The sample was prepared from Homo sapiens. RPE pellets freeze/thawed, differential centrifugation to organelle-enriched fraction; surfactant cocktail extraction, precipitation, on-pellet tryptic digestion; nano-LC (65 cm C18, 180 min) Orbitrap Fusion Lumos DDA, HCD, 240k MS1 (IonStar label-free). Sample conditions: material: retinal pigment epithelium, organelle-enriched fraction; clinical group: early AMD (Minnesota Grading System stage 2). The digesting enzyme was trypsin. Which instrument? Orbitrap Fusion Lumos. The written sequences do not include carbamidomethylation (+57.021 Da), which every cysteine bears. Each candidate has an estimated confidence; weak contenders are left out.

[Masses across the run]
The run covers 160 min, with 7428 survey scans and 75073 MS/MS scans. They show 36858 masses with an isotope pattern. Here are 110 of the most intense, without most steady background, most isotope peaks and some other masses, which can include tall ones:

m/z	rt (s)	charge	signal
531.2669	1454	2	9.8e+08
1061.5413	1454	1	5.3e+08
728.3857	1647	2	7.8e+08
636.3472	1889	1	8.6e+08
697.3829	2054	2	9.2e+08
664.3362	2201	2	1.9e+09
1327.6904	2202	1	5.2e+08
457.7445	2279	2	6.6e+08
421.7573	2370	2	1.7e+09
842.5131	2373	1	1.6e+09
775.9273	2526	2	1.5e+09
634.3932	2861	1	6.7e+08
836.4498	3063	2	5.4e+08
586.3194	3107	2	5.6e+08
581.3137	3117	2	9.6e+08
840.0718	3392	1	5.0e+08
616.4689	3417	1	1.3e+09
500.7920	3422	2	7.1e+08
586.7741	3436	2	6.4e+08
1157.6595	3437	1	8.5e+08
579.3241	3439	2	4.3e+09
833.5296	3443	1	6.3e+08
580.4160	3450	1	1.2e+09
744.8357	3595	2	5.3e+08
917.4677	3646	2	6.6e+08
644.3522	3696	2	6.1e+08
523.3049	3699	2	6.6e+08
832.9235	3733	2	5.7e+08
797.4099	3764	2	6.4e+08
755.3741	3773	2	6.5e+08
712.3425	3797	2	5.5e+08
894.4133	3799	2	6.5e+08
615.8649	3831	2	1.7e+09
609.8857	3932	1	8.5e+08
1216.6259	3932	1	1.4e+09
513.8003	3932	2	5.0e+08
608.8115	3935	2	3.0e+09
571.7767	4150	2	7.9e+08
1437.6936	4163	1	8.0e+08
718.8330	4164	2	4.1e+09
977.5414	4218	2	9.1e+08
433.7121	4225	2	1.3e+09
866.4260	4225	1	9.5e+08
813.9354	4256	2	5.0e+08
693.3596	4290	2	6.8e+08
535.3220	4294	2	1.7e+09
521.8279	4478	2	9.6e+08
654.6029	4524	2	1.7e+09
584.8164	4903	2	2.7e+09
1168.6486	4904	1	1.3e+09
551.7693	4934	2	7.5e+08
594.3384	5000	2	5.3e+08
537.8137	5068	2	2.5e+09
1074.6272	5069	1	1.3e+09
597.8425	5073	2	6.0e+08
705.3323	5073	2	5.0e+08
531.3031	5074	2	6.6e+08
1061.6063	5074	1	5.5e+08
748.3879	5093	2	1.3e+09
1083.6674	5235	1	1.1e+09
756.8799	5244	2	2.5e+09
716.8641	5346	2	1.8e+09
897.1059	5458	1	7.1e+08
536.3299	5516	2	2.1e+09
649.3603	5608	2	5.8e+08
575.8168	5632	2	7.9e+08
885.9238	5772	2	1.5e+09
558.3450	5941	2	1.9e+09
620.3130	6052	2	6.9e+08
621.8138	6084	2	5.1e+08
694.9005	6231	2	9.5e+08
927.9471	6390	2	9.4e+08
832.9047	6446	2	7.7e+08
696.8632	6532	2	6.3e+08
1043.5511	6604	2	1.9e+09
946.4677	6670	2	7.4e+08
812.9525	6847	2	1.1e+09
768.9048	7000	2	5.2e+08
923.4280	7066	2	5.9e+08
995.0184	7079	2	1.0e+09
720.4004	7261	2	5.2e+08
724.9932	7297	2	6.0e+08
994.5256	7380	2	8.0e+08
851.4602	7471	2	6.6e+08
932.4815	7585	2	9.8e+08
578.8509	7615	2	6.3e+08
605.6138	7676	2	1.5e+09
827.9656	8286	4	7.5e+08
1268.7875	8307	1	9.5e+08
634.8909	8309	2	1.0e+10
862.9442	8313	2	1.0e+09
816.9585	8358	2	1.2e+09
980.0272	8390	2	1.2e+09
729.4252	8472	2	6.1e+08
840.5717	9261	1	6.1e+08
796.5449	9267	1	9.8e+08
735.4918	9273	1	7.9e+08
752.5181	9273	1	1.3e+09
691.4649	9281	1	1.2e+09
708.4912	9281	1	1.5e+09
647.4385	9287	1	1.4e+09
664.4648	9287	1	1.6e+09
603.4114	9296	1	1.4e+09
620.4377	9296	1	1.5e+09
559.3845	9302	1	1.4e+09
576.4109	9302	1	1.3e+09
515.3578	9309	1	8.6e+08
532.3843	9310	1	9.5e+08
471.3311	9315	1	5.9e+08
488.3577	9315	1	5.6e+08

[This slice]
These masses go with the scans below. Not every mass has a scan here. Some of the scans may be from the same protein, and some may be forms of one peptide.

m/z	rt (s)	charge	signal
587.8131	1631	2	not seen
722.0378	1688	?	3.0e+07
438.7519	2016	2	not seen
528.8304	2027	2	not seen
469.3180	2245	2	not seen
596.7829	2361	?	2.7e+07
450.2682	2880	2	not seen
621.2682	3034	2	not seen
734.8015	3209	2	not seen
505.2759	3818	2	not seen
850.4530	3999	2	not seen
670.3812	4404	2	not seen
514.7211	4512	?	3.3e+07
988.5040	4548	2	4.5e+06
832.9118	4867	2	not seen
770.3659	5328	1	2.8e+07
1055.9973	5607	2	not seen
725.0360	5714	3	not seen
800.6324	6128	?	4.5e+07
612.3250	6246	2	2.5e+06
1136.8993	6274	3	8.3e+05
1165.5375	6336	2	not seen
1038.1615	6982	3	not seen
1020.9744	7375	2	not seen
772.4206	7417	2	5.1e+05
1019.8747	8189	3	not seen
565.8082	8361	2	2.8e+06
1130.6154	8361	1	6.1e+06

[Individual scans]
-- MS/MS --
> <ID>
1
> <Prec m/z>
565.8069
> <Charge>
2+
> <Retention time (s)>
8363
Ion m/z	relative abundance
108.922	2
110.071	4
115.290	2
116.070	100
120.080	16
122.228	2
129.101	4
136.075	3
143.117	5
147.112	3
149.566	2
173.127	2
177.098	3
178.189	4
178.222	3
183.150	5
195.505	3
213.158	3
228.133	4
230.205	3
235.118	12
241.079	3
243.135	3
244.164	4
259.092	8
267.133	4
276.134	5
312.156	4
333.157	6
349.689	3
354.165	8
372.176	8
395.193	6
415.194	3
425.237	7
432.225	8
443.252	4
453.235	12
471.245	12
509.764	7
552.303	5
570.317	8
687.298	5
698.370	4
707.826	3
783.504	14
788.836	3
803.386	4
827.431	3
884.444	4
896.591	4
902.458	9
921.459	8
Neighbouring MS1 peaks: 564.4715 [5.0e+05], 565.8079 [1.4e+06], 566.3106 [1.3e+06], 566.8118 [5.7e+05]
Annotation:
mz,ion
116.070,y1
120.080,immonium F
471.245,b4
453.235,b4-H2O
902.458,b8
354.165,b3-H2O
259.092,b2
372.176,b3
432.225,internal VQFG
570.317,b5
333.157,internal QFG
552.303,b5-H2O
276.134,internal QF
698.370,b6
443.252,a4
228.133,internal VQ
884.444,b8-H2O
213.158,internal LV
827.431,b7-H2O
243.135,internal EL
241.079,b2-H2O
Putative peptide: EELVVQFGIP, 99%
Protein: Ragulator complex protein LAMTOR1 (LAMTOR1, Q6IAA8)

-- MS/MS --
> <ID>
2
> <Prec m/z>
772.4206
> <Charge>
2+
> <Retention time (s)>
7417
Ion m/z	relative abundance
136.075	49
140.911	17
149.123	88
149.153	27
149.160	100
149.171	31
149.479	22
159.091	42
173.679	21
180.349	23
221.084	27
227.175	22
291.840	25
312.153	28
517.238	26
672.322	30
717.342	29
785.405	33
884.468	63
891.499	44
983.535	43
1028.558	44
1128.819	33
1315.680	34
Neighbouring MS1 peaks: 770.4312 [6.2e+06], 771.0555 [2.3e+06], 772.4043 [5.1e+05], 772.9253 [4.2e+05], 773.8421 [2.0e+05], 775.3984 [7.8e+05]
Compared with scan 1, this peptide measures about 413.23 Da heavier. Moved by the same mass: that scan's b2 to 672.322 (b6 here), b3 to 785.405 (b7 here), b4 to 884.468 (b8 here), b5 to 983.535 (b9 here), b8 to 1315.680 (b12 here).
Annotation:
mz,ion
884.468,b8
983.535,b9
1315.680,b12
785.405,b7
672.322,b6
Putative peptide: VDAKEELVVQFGIP, 90%
Protein: Ragulator complex protein LAMTOR1 (LAMTOR1, Q6IAA8)

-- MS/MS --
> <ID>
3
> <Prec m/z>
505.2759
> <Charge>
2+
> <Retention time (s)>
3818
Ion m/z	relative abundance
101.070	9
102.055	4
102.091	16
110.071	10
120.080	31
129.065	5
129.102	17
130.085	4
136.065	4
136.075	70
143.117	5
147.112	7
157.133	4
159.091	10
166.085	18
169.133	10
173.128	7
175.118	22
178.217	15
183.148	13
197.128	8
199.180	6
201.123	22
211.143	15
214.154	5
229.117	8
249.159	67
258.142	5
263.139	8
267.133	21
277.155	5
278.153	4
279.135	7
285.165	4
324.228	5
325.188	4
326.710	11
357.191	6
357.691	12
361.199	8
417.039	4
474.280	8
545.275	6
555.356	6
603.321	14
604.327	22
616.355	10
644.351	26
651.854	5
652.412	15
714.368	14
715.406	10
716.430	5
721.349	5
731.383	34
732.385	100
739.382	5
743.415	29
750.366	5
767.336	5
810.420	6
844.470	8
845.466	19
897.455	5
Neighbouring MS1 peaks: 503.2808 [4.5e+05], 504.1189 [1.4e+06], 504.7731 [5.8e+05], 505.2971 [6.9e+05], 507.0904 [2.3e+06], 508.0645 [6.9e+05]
Annotation:
mz,ion
136.075,immonium Y
120.080,immonium F
743.415,b6
644.351,b5
267.133,y2
166.085,y1
616.355,a5
101.070,a1
844.470,b7
545.275,b4
285.165,b2
Putative peptide: QRPYVVTF, 95%
Protein: Signal recognition particle receptor subunit alpha (SRPRA, P08240)

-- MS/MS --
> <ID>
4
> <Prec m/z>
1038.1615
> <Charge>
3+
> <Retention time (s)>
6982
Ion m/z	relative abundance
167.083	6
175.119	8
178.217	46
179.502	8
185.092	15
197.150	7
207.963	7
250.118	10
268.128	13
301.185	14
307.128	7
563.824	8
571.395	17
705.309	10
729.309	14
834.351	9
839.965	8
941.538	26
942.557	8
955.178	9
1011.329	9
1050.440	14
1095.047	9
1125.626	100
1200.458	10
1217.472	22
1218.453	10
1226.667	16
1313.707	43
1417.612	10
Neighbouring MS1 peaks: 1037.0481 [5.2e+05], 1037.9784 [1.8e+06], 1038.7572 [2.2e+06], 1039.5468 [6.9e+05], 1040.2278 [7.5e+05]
Annotation:
mz,ion
1125.626,y11
1313.707,y13
941.538,y9
1217.472,b12
571.395,y5
1226.667,y12
185.092,a2
729.309,b7
1200.458,b12-NH3
175.119,y1
Putative peptide: DPSSNDINGGMEPTPSTVSTPSPSADLLGLR, 90%
Protein: AP-2 complex subunit alpha-1 (AP2A1, O95782)

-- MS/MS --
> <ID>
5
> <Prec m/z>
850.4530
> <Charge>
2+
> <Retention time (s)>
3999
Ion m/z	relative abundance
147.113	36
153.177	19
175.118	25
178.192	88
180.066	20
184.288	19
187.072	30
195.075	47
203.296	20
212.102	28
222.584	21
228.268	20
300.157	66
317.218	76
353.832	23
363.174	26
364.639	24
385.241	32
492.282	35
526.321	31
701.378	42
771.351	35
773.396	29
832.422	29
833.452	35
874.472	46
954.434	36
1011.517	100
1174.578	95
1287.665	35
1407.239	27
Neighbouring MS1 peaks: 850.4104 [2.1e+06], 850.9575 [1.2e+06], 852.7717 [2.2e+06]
Annotation:
mz,ion
1011.517,y9
1174.578,y10
317.218,y3
300.157,b3
874.472,y8
147.113,y1
1287.665,y11
526.321,b5
187.072,b2
Putative peptide: EGLLLYHTENNVGLK, 99%
Protein: Tetraspanin-9 (TSPAN9, O75954)

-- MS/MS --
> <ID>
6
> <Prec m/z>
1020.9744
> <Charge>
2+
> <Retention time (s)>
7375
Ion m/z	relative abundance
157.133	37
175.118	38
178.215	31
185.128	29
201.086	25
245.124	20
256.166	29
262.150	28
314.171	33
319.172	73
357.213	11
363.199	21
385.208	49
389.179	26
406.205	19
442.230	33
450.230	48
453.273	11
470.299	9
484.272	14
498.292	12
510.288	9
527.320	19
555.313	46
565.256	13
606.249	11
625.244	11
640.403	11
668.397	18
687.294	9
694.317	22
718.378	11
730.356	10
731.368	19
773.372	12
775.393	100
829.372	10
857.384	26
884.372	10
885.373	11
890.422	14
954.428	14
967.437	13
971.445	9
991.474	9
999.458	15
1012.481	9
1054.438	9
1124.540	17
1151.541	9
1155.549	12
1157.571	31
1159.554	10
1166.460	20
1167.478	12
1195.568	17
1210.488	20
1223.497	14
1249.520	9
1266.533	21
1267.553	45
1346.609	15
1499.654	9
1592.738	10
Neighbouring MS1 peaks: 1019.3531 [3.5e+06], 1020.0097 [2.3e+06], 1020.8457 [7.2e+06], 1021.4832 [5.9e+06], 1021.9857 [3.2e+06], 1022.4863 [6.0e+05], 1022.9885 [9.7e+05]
Annotation: no ion series assigned
Putative peptide: no reliable match

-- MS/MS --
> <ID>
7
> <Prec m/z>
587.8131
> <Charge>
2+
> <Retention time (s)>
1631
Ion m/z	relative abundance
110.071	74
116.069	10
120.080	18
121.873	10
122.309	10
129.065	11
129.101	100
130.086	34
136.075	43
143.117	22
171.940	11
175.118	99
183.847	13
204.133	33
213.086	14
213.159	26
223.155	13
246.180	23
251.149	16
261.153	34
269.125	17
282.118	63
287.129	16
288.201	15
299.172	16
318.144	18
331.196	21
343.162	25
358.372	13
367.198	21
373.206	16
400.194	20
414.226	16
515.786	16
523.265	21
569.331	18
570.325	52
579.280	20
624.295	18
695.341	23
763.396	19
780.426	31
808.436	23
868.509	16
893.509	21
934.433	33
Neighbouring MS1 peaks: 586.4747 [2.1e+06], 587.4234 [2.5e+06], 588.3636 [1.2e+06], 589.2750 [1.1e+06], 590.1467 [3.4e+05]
Annotation:
mz,ion
129.101,y1-H2O
110.071,immonium H
282.118,b3
136.075,immonium Y
130.086,y1-NH3
204.133,y2
780.426,y7
808.436,b8
695.341,b7
893.509,y8
367.198,y3
523.265,b5
763.396,y7-NH3
515.786,y9²⁺
Putative peptide: SGHIQTALYGK, 99%
Protein: Monoacylglycerol lipase ABHD2 (ABHD2, P08910)

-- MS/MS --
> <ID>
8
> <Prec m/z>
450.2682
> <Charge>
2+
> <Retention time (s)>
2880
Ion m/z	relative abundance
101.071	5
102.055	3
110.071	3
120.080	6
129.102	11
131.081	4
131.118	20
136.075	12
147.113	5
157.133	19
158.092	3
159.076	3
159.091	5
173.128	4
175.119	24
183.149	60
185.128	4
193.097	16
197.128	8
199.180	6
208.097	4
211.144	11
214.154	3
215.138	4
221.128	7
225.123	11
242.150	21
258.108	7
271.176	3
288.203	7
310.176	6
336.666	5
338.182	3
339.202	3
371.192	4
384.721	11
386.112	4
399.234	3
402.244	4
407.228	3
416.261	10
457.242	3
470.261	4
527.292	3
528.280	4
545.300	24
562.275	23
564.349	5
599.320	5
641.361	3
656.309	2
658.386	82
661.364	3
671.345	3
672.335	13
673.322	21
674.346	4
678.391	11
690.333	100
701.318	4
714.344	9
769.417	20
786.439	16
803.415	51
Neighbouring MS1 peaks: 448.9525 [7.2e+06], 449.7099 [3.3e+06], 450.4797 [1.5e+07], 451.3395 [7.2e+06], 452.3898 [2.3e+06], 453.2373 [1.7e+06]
Annotation:
mz,ion
658.386,y5
175.119,y1
545.300,y4
242.150,b2
769.417,y6-NH3
786.439,y6
225.123,b2-NH3
384.721,y6-H2O²⁺
416.261,y3
288.203,y2
101.071,immonium Q
371.192,internal QLE
528.280,y4-NH3
641.361,y5-NH3
214.154,a2
271.176,y2-NH3
527.292,y4-H2O
158.092,y1-NH3
102.055,immonium E
399.234,y3-NH3
Putative peptide: LQLEQLR, 70%; alternatively IQIEQIR, 30%
The I/L forms fit the peaks equally well.
Protein: Inositol 1,4,5-trisphosphate receptor-interacting protein (ITPRIP, Q8IWB1) (or a close relative)

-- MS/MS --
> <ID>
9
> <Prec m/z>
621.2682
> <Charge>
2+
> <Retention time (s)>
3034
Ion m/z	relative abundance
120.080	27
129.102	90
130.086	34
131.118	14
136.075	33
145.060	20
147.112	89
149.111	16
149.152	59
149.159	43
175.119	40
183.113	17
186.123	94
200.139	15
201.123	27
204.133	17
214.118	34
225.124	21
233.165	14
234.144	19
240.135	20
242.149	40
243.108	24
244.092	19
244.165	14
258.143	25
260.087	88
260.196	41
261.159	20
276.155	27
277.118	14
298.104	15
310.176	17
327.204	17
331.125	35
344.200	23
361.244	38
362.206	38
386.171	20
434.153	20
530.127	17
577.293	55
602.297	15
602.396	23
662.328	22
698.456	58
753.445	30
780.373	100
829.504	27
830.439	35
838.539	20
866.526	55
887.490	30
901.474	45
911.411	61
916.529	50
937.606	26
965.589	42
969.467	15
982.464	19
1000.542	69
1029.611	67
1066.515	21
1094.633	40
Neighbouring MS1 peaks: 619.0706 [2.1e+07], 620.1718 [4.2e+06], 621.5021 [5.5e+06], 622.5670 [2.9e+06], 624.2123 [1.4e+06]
Annotation:
mz,ion
780.373,y7
129.102,y1-H2O
147.112,y1
260.087,b3
911.411,y8
331.125,b4
130.086,y1-NH3
145.060,b2
434.153,internal MGMN
244.092,internal GDA
234.144,y2
Putative peptide: SGDAMGMNMISK, 99%
Protein: 3-hydroxy-3-methylglutaryl-coenzyme A reductase (HMGCR, P04035)
Probable co-eluting peptide: NVLSMPIVNKK/2 at m/z 621.86, with b2 214.118, b3 327.204, y6 698.456, y8 916.529, y9 1029.611

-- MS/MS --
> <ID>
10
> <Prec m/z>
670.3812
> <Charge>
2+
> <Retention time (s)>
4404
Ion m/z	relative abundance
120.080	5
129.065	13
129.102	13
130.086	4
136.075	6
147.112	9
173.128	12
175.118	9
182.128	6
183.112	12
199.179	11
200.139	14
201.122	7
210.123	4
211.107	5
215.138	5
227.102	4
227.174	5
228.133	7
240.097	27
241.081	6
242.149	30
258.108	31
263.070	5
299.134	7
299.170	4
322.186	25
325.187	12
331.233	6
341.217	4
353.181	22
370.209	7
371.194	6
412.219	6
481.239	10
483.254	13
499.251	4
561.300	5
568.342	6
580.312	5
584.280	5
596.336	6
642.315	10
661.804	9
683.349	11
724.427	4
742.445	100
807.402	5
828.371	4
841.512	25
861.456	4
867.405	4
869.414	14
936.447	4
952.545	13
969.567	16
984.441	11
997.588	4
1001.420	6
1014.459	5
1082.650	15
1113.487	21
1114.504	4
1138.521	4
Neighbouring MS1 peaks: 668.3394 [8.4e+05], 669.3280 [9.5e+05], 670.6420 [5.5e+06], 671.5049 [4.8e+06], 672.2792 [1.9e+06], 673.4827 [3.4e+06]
Annotation:
mz,ion
742.445,y7
258.108,b2
242.149,internal QI
240.097,b2-H2O
841.512,y8
353.181,b3-H2O
969.567,y9
1082.650,y10
129.102,y1-H2O
952.545,y9-NH3
483.254,internal PSNLA
325.187,internal QVP
481.239,b4-H2O
147.112,y1
370.209,internal QIQ
299.134,internal PSN
596.336,internal PSNLAL
241.081,b2-NH3
412.219,internal QVPS
371.194,b3
331.233,y3
580.312,b5-H2O
724.427,y7-H2O
130.086,y1-NH3
341.217,internal IQV
499.251,b4
299.170,internal NLA
Putative peptide: EQIQVPSNLALK, 99%
Protein: Ras-related protein Rab-33A (RAB33A, Q14088)
Probable co-eluting peptide: QVEDGEVFDFR/2 at m/z 670.81, with y1 175.118, b2 228.133, y2 322.186, y4 584.280, y5 683.349, y7 869.414, y8 984.441, y9 1113.487

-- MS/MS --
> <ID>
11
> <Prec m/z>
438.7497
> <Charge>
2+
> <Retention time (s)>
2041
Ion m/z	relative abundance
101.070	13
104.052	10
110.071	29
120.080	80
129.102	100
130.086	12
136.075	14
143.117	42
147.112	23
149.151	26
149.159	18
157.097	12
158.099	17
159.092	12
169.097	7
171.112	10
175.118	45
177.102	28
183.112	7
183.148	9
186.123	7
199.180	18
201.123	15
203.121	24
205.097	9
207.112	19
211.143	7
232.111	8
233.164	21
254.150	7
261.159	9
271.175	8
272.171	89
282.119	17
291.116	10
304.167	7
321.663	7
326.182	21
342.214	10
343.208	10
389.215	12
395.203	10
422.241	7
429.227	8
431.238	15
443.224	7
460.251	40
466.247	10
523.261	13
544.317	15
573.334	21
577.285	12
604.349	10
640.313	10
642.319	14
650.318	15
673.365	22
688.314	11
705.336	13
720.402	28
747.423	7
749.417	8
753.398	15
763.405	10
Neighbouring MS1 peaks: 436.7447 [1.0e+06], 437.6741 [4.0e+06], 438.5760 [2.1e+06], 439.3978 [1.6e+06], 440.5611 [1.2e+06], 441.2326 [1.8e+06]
Annotation:
mz,ion
129.102,a2
120.080,immonium F
460.251,y4
720.402,y6
147.112,y1
573.334,y5
101.070,immonium Q
130.086,y1-NH3
157.097,b2
389.215,y3
443.224,y4-NH3
304.167,b3
Putative peptide: GVFLANQK, 99%
Protein: VPS10 domain-containing receptor SorCS2 (SORCS2, Q96PQ0)

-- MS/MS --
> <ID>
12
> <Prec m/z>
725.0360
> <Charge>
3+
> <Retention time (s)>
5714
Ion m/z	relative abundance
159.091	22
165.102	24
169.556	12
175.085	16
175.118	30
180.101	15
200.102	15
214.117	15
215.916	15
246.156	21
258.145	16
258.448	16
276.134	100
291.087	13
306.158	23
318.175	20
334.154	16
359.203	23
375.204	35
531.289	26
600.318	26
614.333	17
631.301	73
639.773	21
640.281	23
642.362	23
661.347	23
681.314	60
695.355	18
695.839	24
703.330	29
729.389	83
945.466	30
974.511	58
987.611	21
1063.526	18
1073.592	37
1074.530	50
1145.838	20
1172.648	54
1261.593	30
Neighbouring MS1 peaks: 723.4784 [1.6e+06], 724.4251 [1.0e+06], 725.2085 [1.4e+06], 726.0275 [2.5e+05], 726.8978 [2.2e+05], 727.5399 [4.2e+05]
Annotation:
mz,ion
729.389,y7
175.118,y1
945.466,y9
600.318,b5
531.289,y5
359.203,y3
258.145,internal ASV
214.117,b2
Putative peptide: VNLCLLQASVEESPTTAPSR with an M+1 precursor, 90%
Protein: Bridge-like lipid transfer protein family member 1 (BLTP1, Q2LD37)

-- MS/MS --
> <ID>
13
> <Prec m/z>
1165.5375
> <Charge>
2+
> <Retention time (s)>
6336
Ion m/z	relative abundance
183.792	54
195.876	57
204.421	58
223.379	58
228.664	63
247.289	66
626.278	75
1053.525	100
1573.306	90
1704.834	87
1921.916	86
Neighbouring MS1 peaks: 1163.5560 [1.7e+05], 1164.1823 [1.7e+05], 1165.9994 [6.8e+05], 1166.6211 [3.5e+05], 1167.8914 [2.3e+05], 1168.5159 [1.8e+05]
Annotation:
mz,ion
1053.525,y11
1704.834,b15
626.278,y6
Putative peptide: RDDNICNFLEGGSLIGGSDYK, 60%; alternatively something else, 40%
Protein: AP-3 complex subunit sigma-2 (AP3S2, P59780) (or a close relative), if the peptide is right

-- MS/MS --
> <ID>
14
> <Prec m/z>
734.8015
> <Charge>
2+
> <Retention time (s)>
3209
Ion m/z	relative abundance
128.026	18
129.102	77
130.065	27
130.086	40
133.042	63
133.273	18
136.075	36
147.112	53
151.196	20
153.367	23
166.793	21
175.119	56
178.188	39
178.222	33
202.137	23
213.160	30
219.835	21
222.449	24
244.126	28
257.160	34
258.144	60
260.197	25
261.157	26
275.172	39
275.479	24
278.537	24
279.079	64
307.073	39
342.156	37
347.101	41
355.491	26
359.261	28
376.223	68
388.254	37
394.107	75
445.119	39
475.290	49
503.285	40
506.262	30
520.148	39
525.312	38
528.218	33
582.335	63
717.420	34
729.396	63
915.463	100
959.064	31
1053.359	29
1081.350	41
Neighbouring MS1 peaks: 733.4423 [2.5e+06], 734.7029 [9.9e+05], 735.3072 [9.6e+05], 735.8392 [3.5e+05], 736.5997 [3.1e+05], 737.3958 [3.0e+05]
Annotation: no ion series assigned
Putative peptide: no peptide assigned

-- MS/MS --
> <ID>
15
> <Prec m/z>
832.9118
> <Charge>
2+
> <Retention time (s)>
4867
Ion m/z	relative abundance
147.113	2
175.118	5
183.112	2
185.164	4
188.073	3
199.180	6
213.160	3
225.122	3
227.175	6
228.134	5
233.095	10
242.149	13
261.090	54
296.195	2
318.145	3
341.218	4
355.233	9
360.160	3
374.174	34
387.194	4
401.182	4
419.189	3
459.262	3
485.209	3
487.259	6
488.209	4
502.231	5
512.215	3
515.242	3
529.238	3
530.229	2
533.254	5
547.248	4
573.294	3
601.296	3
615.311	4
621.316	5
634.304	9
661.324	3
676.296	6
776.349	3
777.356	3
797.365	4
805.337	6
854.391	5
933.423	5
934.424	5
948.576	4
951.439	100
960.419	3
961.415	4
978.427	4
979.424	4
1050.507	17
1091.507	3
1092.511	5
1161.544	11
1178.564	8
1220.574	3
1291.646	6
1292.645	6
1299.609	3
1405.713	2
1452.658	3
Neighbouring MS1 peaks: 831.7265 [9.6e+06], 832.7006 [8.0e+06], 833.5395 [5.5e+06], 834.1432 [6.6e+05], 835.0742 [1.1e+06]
Annotation:
mz,ion
951.439,y8
261.090,b2
374.174,b3
1050.507,y9
242.149,internal IQ
1161.544,y10-NH3
233.095,a2
355.233,internal IIQ
634.304,y5
1178.564,y10
199.180,internal II-CO
487.259,b4
1292.645,y11 iso1
227.175,internal II
1291.646,y11
676.296,internal PGYTQE
934.424,y8-H2O iso1
933.423,y8-H2O
228.134,internal QV
854.391,y7
533.254,y4
615.311,b5
547.248,internal PGYTQ
341.218,internal IQV
797.365,y6
459.262,a4
419.189,internal PGYT
318.145,internal PGY
515.242,y4-H2O
147.113,y1
Putative peptide: MEIIQVPGYTQEEK, 99%
Protein: Lon protease homolog 2, peroxisomal (LONP2, Q86WA8)

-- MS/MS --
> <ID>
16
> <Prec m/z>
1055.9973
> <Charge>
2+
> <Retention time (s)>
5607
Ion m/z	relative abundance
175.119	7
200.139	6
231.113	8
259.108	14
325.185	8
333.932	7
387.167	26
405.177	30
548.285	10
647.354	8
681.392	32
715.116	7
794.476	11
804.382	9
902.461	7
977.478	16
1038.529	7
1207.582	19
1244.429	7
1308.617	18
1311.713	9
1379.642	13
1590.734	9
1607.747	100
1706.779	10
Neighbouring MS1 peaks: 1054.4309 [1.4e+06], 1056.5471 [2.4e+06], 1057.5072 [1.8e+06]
Annotation:
mz,ion
1607.747,y15
405.177,b3
387.167,b3-H2O
1207.582,y11
1308.617,y12
977.478,y9
259.108,b2-H2O
1379.642,y13
548.285,y5
804.382,y15²⁺
1590.734,y15-NH3
647.354,y6
325.185,internal QVP
902.461,y8-H2O
175.119,y1
Putative peptide: EFQVPMATTEGCLVASTNR, 99%
Protein: 3-hydroxy-3-methylglutaryl-coenzyme A reductase (HMGCR, P04035)

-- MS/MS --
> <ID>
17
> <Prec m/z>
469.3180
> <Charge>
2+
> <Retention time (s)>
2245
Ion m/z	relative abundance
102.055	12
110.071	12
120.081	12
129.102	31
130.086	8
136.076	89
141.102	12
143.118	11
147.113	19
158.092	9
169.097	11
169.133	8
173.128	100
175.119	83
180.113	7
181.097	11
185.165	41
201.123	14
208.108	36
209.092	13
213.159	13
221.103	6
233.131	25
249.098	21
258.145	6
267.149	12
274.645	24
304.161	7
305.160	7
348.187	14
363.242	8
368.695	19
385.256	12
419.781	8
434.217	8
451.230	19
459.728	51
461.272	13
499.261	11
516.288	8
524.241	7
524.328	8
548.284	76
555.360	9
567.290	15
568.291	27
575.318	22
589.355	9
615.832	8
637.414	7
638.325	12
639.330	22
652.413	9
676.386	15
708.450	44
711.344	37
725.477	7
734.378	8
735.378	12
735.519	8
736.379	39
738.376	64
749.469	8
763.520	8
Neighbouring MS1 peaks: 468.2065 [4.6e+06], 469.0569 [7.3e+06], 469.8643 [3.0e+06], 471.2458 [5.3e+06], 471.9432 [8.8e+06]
Annotation:
mz,ion
175.119,y1
708.450,y6-NH3
185.165,a2
213.159,b2
385.256,y3
158.092,y1-NH3
524.328,y4-NH3
419.781,y7²⁺
735.519,a7
763.520,b7
363.242,y6²⁺
725.477,y6
637.414,y5-NH3
Putative peptide: VIAIRPIR, 90%
Protein: Lon protease homolog 2, peroxisomal (LONP2, Q86WA8)

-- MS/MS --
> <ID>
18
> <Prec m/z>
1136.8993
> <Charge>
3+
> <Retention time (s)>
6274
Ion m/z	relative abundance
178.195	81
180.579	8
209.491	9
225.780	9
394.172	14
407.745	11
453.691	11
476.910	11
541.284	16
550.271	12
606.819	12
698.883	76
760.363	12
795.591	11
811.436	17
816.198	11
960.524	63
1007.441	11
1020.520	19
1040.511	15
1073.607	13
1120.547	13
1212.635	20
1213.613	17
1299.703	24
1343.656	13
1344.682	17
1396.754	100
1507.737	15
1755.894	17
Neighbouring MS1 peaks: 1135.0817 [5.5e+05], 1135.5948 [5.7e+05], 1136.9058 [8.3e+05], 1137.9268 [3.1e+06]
Annotation:
mz,ion
1396.754,y13
698.883,y13²⁺
960.524,y9
1299.703,y12
1212.635,b11
1755.894,y16
811.436,b7
1073.607,y10
1343.656,b12
606.819,b11²⁺
550.271,b10²⁺
Putative peptide: QRQEGIVSNSIMYFTEEPPELPANSPHPLK, 90%
Protein: H(+)/Cl(-) exchange transporter 4 (CLCN4, P51793)

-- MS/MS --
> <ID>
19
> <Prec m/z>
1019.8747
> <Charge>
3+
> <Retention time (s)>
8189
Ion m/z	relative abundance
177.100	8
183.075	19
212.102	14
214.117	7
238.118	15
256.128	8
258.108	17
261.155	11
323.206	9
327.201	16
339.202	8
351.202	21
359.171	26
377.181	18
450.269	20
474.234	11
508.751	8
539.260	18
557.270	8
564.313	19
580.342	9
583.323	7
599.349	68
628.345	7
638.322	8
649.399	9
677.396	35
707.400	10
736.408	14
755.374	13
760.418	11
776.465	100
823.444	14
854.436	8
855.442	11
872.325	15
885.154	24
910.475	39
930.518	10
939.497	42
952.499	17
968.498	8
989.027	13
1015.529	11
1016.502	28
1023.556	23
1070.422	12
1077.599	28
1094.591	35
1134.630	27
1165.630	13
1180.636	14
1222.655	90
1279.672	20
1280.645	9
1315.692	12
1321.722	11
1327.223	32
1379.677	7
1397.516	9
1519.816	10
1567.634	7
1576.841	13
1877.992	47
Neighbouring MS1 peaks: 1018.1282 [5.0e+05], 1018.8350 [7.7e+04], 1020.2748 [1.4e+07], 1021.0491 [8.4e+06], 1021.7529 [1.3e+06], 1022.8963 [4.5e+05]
Annotation:
mz,ion
1222.655,y12
599.349,y5
1877.992,y19
939.497,y19²⁺
910.475,y8
1094.591,y10
1327.223,y27²⁺
359.171,internal PGFG
1023.556,y9
351.202,internal PPGV
450.269,internal PPGVV
564.313,internal PPGVVN
183.075,b2-H2O
258.108,b3
327.201,internal VNI
238.118,internal GPT-H2O
736.408,y6
1180.636,b12
823.444,y7
1165.630,y11
989.027,y20²⁺
1576.841,y16
755.374,b8
261.155,y2
1321.722,y13
760.418,y15²⁺
1519.816,y15
580.342,internal PGVVNI
854.436,b9
256.128,internal GPT
557.270,internal PGFGPT
339.202,internal PQI
214.117,internal VN
583.323,y11²⁺
Putative peptide: EAGFPPGVVNIVPGFGPTVGAAISSHPQINK, 99%
Protein: Retinaldehyde dehydrogenase 3 (ALDH1A3, P47895)

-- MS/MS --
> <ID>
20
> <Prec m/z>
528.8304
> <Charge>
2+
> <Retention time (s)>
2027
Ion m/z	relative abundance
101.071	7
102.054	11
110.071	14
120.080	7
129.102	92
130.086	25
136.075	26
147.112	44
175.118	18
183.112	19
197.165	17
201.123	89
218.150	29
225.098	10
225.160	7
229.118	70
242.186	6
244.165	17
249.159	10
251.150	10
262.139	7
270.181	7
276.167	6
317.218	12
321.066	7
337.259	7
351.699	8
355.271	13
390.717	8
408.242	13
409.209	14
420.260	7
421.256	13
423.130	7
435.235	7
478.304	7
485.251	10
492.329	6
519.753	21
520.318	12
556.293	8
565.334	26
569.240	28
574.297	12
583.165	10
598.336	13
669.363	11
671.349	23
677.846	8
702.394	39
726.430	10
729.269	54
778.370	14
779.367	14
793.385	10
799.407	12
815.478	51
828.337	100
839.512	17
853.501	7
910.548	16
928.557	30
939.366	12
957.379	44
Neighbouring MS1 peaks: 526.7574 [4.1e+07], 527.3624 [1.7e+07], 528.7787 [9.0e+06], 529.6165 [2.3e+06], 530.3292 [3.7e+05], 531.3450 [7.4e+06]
Annotation:
mz,ion
129.102,y1-H2O
201.123,y2-NH3
815.478,y7
147.112,y1
702.394,y6
928.557,y8
218.150,y2
565.334,y5
130.086,y1-NH3
839.512,b7
910.548,b8
110.071,immonium H
408.242,y7²⁺
355.271,b3
520.318,prec-NH3²⁺
485.251,internal LHSF
726.430,b6
351.699,y6²⁺
120.080,immonium F
478.304,y4
337.259,b3-H2O
225.160,b2-NH3
420.260,b7²⁺
242.186,b2
492.329,b4
Putative peptide: KLLHSFLAK, 99%
Protein: Acyl-coenzyme A thioesterase 9, mitochondrial (ACOT9, Q9Y305)
Probable co-eluting peptide: VEVCCFDK/2 at m/z 528.73, with b2 229.118, y2 262.139, y3 409.209, y4 569.240, y5 729.269, y6 828.337, y7 957.379

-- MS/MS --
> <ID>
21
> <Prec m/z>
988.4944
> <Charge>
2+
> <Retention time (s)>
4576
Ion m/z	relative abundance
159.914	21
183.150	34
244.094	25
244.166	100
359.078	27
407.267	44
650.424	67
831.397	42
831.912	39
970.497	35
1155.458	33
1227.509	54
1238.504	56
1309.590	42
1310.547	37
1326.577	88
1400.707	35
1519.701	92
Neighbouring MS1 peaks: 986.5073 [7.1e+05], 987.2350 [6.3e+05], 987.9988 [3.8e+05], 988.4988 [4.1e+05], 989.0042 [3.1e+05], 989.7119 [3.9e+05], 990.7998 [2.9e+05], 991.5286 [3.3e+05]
Annotation:
mz,ion
244.166,y2
1326.577,b11
650.424,y6
1227.509,b10
407.267,internal VPPL
1400.707,y13-NH3
Putative peptide: MWIQECNGHAVPPLVPK, 60%; alternatively something else, 40%
Protein: Ras-related protein Rab-33A (RAB33A, Q14088), if the peptide is right

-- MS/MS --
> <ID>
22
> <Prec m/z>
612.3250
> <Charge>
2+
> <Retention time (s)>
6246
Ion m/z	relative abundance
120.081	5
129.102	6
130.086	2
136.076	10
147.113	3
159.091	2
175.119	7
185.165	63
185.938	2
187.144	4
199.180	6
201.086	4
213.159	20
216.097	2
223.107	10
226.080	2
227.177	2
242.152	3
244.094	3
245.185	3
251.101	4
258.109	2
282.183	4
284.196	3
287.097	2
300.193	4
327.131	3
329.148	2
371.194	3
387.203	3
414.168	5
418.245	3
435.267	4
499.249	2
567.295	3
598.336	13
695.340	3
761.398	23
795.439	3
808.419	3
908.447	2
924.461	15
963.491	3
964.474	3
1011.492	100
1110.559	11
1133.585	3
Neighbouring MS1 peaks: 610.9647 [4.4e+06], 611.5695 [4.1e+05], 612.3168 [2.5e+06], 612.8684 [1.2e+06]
Annotation:
mz,ion
1011.492,y7
185.165,a2
761.398,y5
213.159,b2
924.461,y6
598.336,y4
1110.559,y8
223.107,internal SY-CO
136.076,immonium Y
175.119,y1
414.168,internal SYY
120.081,immonium F
300.193,b3
435.267,y3
282.183,b3-H2O
251.101,internal SY
327.131,internal YY
418.245,y3-NH3
Putative peptide: LVSYYYFLR, 99%
Protein: Heparan sulfate 2-O-sulfotransferase 1 (HS2ST1, Q7LGA3)

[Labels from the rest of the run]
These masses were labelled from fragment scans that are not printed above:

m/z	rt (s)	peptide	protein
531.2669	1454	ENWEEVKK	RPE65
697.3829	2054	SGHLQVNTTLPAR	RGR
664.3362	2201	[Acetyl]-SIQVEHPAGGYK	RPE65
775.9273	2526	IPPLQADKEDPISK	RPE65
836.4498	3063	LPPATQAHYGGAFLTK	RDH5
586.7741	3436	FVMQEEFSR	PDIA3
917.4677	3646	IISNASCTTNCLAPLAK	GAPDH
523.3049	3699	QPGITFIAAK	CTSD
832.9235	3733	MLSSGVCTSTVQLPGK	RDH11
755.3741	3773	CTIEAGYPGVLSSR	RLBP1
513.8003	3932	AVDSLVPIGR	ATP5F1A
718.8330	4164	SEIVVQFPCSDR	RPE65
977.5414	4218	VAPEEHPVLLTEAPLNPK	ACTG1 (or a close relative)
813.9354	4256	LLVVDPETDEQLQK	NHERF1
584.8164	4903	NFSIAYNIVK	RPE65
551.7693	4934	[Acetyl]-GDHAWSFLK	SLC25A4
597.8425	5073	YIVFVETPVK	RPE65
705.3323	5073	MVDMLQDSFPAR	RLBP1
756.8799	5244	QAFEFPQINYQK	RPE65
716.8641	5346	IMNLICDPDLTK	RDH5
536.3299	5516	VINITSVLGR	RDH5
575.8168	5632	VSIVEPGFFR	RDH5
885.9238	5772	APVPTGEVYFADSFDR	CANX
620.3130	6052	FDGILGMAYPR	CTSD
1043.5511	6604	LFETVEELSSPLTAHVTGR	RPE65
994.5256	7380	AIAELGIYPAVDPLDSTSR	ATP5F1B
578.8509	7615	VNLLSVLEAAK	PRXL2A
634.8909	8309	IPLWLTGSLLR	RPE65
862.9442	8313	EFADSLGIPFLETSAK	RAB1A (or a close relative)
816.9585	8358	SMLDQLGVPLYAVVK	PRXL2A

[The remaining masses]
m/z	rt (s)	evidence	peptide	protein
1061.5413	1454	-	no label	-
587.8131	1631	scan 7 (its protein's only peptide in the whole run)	SGHIQTALYGK	ABHD2 (rests on one peptide)
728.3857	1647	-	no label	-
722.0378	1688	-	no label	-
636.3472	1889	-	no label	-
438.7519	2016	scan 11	GVFLANQK	SORCS2
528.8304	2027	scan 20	KLLHSFLAK	ACOT9
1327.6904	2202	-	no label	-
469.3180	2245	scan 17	VIAIRPIR	LONP2
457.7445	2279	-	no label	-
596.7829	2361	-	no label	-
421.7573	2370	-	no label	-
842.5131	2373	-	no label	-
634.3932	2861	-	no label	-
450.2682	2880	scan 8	LQLEQLR (I or L uncertain)	ITPRIP (or a close relative)
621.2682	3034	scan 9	SGDAMGMNMISK	HMGCR
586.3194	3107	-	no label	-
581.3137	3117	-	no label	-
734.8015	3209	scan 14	no label	-
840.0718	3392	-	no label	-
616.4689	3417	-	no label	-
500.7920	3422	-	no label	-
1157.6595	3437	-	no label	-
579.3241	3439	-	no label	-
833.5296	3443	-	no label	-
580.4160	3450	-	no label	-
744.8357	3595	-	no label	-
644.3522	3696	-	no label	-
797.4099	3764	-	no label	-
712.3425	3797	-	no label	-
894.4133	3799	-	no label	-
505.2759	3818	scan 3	QRPYVVTF	SRPRA
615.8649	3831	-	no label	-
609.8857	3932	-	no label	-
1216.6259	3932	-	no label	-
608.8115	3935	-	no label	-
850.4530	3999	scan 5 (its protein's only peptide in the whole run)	EGLLLYHTENNVGLK	TSPAN9 (rests on one peptide)
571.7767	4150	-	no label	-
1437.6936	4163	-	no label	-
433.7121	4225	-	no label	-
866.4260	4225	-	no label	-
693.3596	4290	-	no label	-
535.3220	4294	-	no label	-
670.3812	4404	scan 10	EQIQVPSNLALK	RAB33A
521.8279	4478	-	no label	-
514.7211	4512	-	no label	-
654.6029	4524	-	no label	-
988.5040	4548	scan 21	MWIQECNGHAVPPLVPK (uncertain)	RAB33A, if the peptide is right
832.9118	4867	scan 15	MEIIQVPGYTQEEK	LONP2
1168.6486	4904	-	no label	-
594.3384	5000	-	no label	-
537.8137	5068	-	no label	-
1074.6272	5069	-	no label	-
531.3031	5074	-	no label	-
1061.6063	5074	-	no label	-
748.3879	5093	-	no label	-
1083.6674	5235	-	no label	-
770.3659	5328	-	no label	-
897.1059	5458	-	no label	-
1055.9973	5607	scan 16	EFQVPMATTEGCLVASTNR	HMGCR
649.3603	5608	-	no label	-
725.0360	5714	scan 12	VNLCLLQASVEESPTTAPSR with an M+1 precursor	BLTP1
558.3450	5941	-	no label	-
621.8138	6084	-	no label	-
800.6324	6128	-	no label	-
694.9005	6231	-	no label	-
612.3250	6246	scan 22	LVSYYYFLR	HS2ST1
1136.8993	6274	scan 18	QRQEGIVSNSIMYFTEEPPELPANSPHPLK	CLCN4
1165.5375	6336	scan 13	RDDNICNFLEGGSLIGGSDYK (uncertain)	AP3S2 (or a close relative), if the peptide is right
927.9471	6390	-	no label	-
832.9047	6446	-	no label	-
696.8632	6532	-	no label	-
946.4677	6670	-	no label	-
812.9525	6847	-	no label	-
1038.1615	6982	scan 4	DPSSNDINGGMEPTPSTVSTPSPSADLLGLR	AP2A1
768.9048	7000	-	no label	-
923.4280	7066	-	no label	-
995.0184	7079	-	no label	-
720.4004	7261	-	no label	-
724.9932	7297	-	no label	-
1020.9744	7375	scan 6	no label	-
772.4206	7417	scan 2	VDAKEELVVQFGIP	LAMTOR1
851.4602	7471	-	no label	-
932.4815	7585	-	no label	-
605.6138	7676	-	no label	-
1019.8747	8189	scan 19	EAGFPPGVVNIVPGFGPTVGAAISSHPQINK	ALDH1A3
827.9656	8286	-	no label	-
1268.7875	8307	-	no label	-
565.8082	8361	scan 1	EELVVQFGIP	LAMTOR1
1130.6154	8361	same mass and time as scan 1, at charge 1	EELVVQFGIP	LAMTOR1
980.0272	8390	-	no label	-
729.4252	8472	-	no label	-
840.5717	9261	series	probably a PEG-type polymer or detergent, one of a series with steps of C2H4O	-
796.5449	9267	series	probably a PEG-type polymer or detergent, one of a series with steps of C2H4O	-
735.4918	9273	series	probably a PEG-type polymer or detergent, one of a series with steps of C2H4O	-
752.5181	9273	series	probably a PEG-type polymer or detergent, one of a series with steps of C2H4O	-
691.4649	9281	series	probably a PEG-type polymer or detergent, one of a series with steps of C2H4O	-
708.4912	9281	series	probably a PEG-type polymer or detergent, one of a series with steps of C2H4O	-
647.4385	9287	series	probably a PEG-type polymer or detergent, one of a series with steps of C2H4O	-
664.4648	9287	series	probably a PEG-type polymer or detergent, one of a series with steps of C2H4O	-
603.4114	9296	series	probably a PEG-type polymer or detergent, one of a series with steps of C2H4O	-
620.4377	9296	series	probably a PEG-type polymer or detergent, one of a series with steps of C2H4O	-
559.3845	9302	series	probably a PEG-type polymer or detergent, one of a series with steps of C2H4O	-
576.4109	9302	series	probably a PEG-type polymer or detergent, one of a series with steps of C2H4O	-
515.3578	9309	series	probably a PEG-type polymer or detergent, one of a series with steps of C2H4O	-
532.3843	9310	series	probably a PEG-type polymer or detergent, one of a series with steps of C2H4O	-
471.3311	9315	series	probably a PEG-type polymer or detergent, one of a series with steps of C2H4O	-
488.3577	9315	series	probably a PEG-type polymer or detergent, one of a series with steps of C2H4O	-

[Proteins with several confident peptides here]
- Scans 1 and 2: 2 peptides of Ragulator complex protein LAMTOR1 (LAMTOR1, Q6IAA8). These scans cover residues 148-161 of its 161 residues.
- Scans 9 and 16: 2 peptides of 3-hydroxy-3-methylglutaryl-coenzyme A reductase (HMGCR, P04035). These scans cover residues 550-568 and 651-662 of its 888 residues.
- Scans 15 and 17: 2 peptides of Lon protease homolog 2, peroxisomal (LONP2, Q86WA8). These scans cover residues 242-249 and 505-518 of its 852 residues.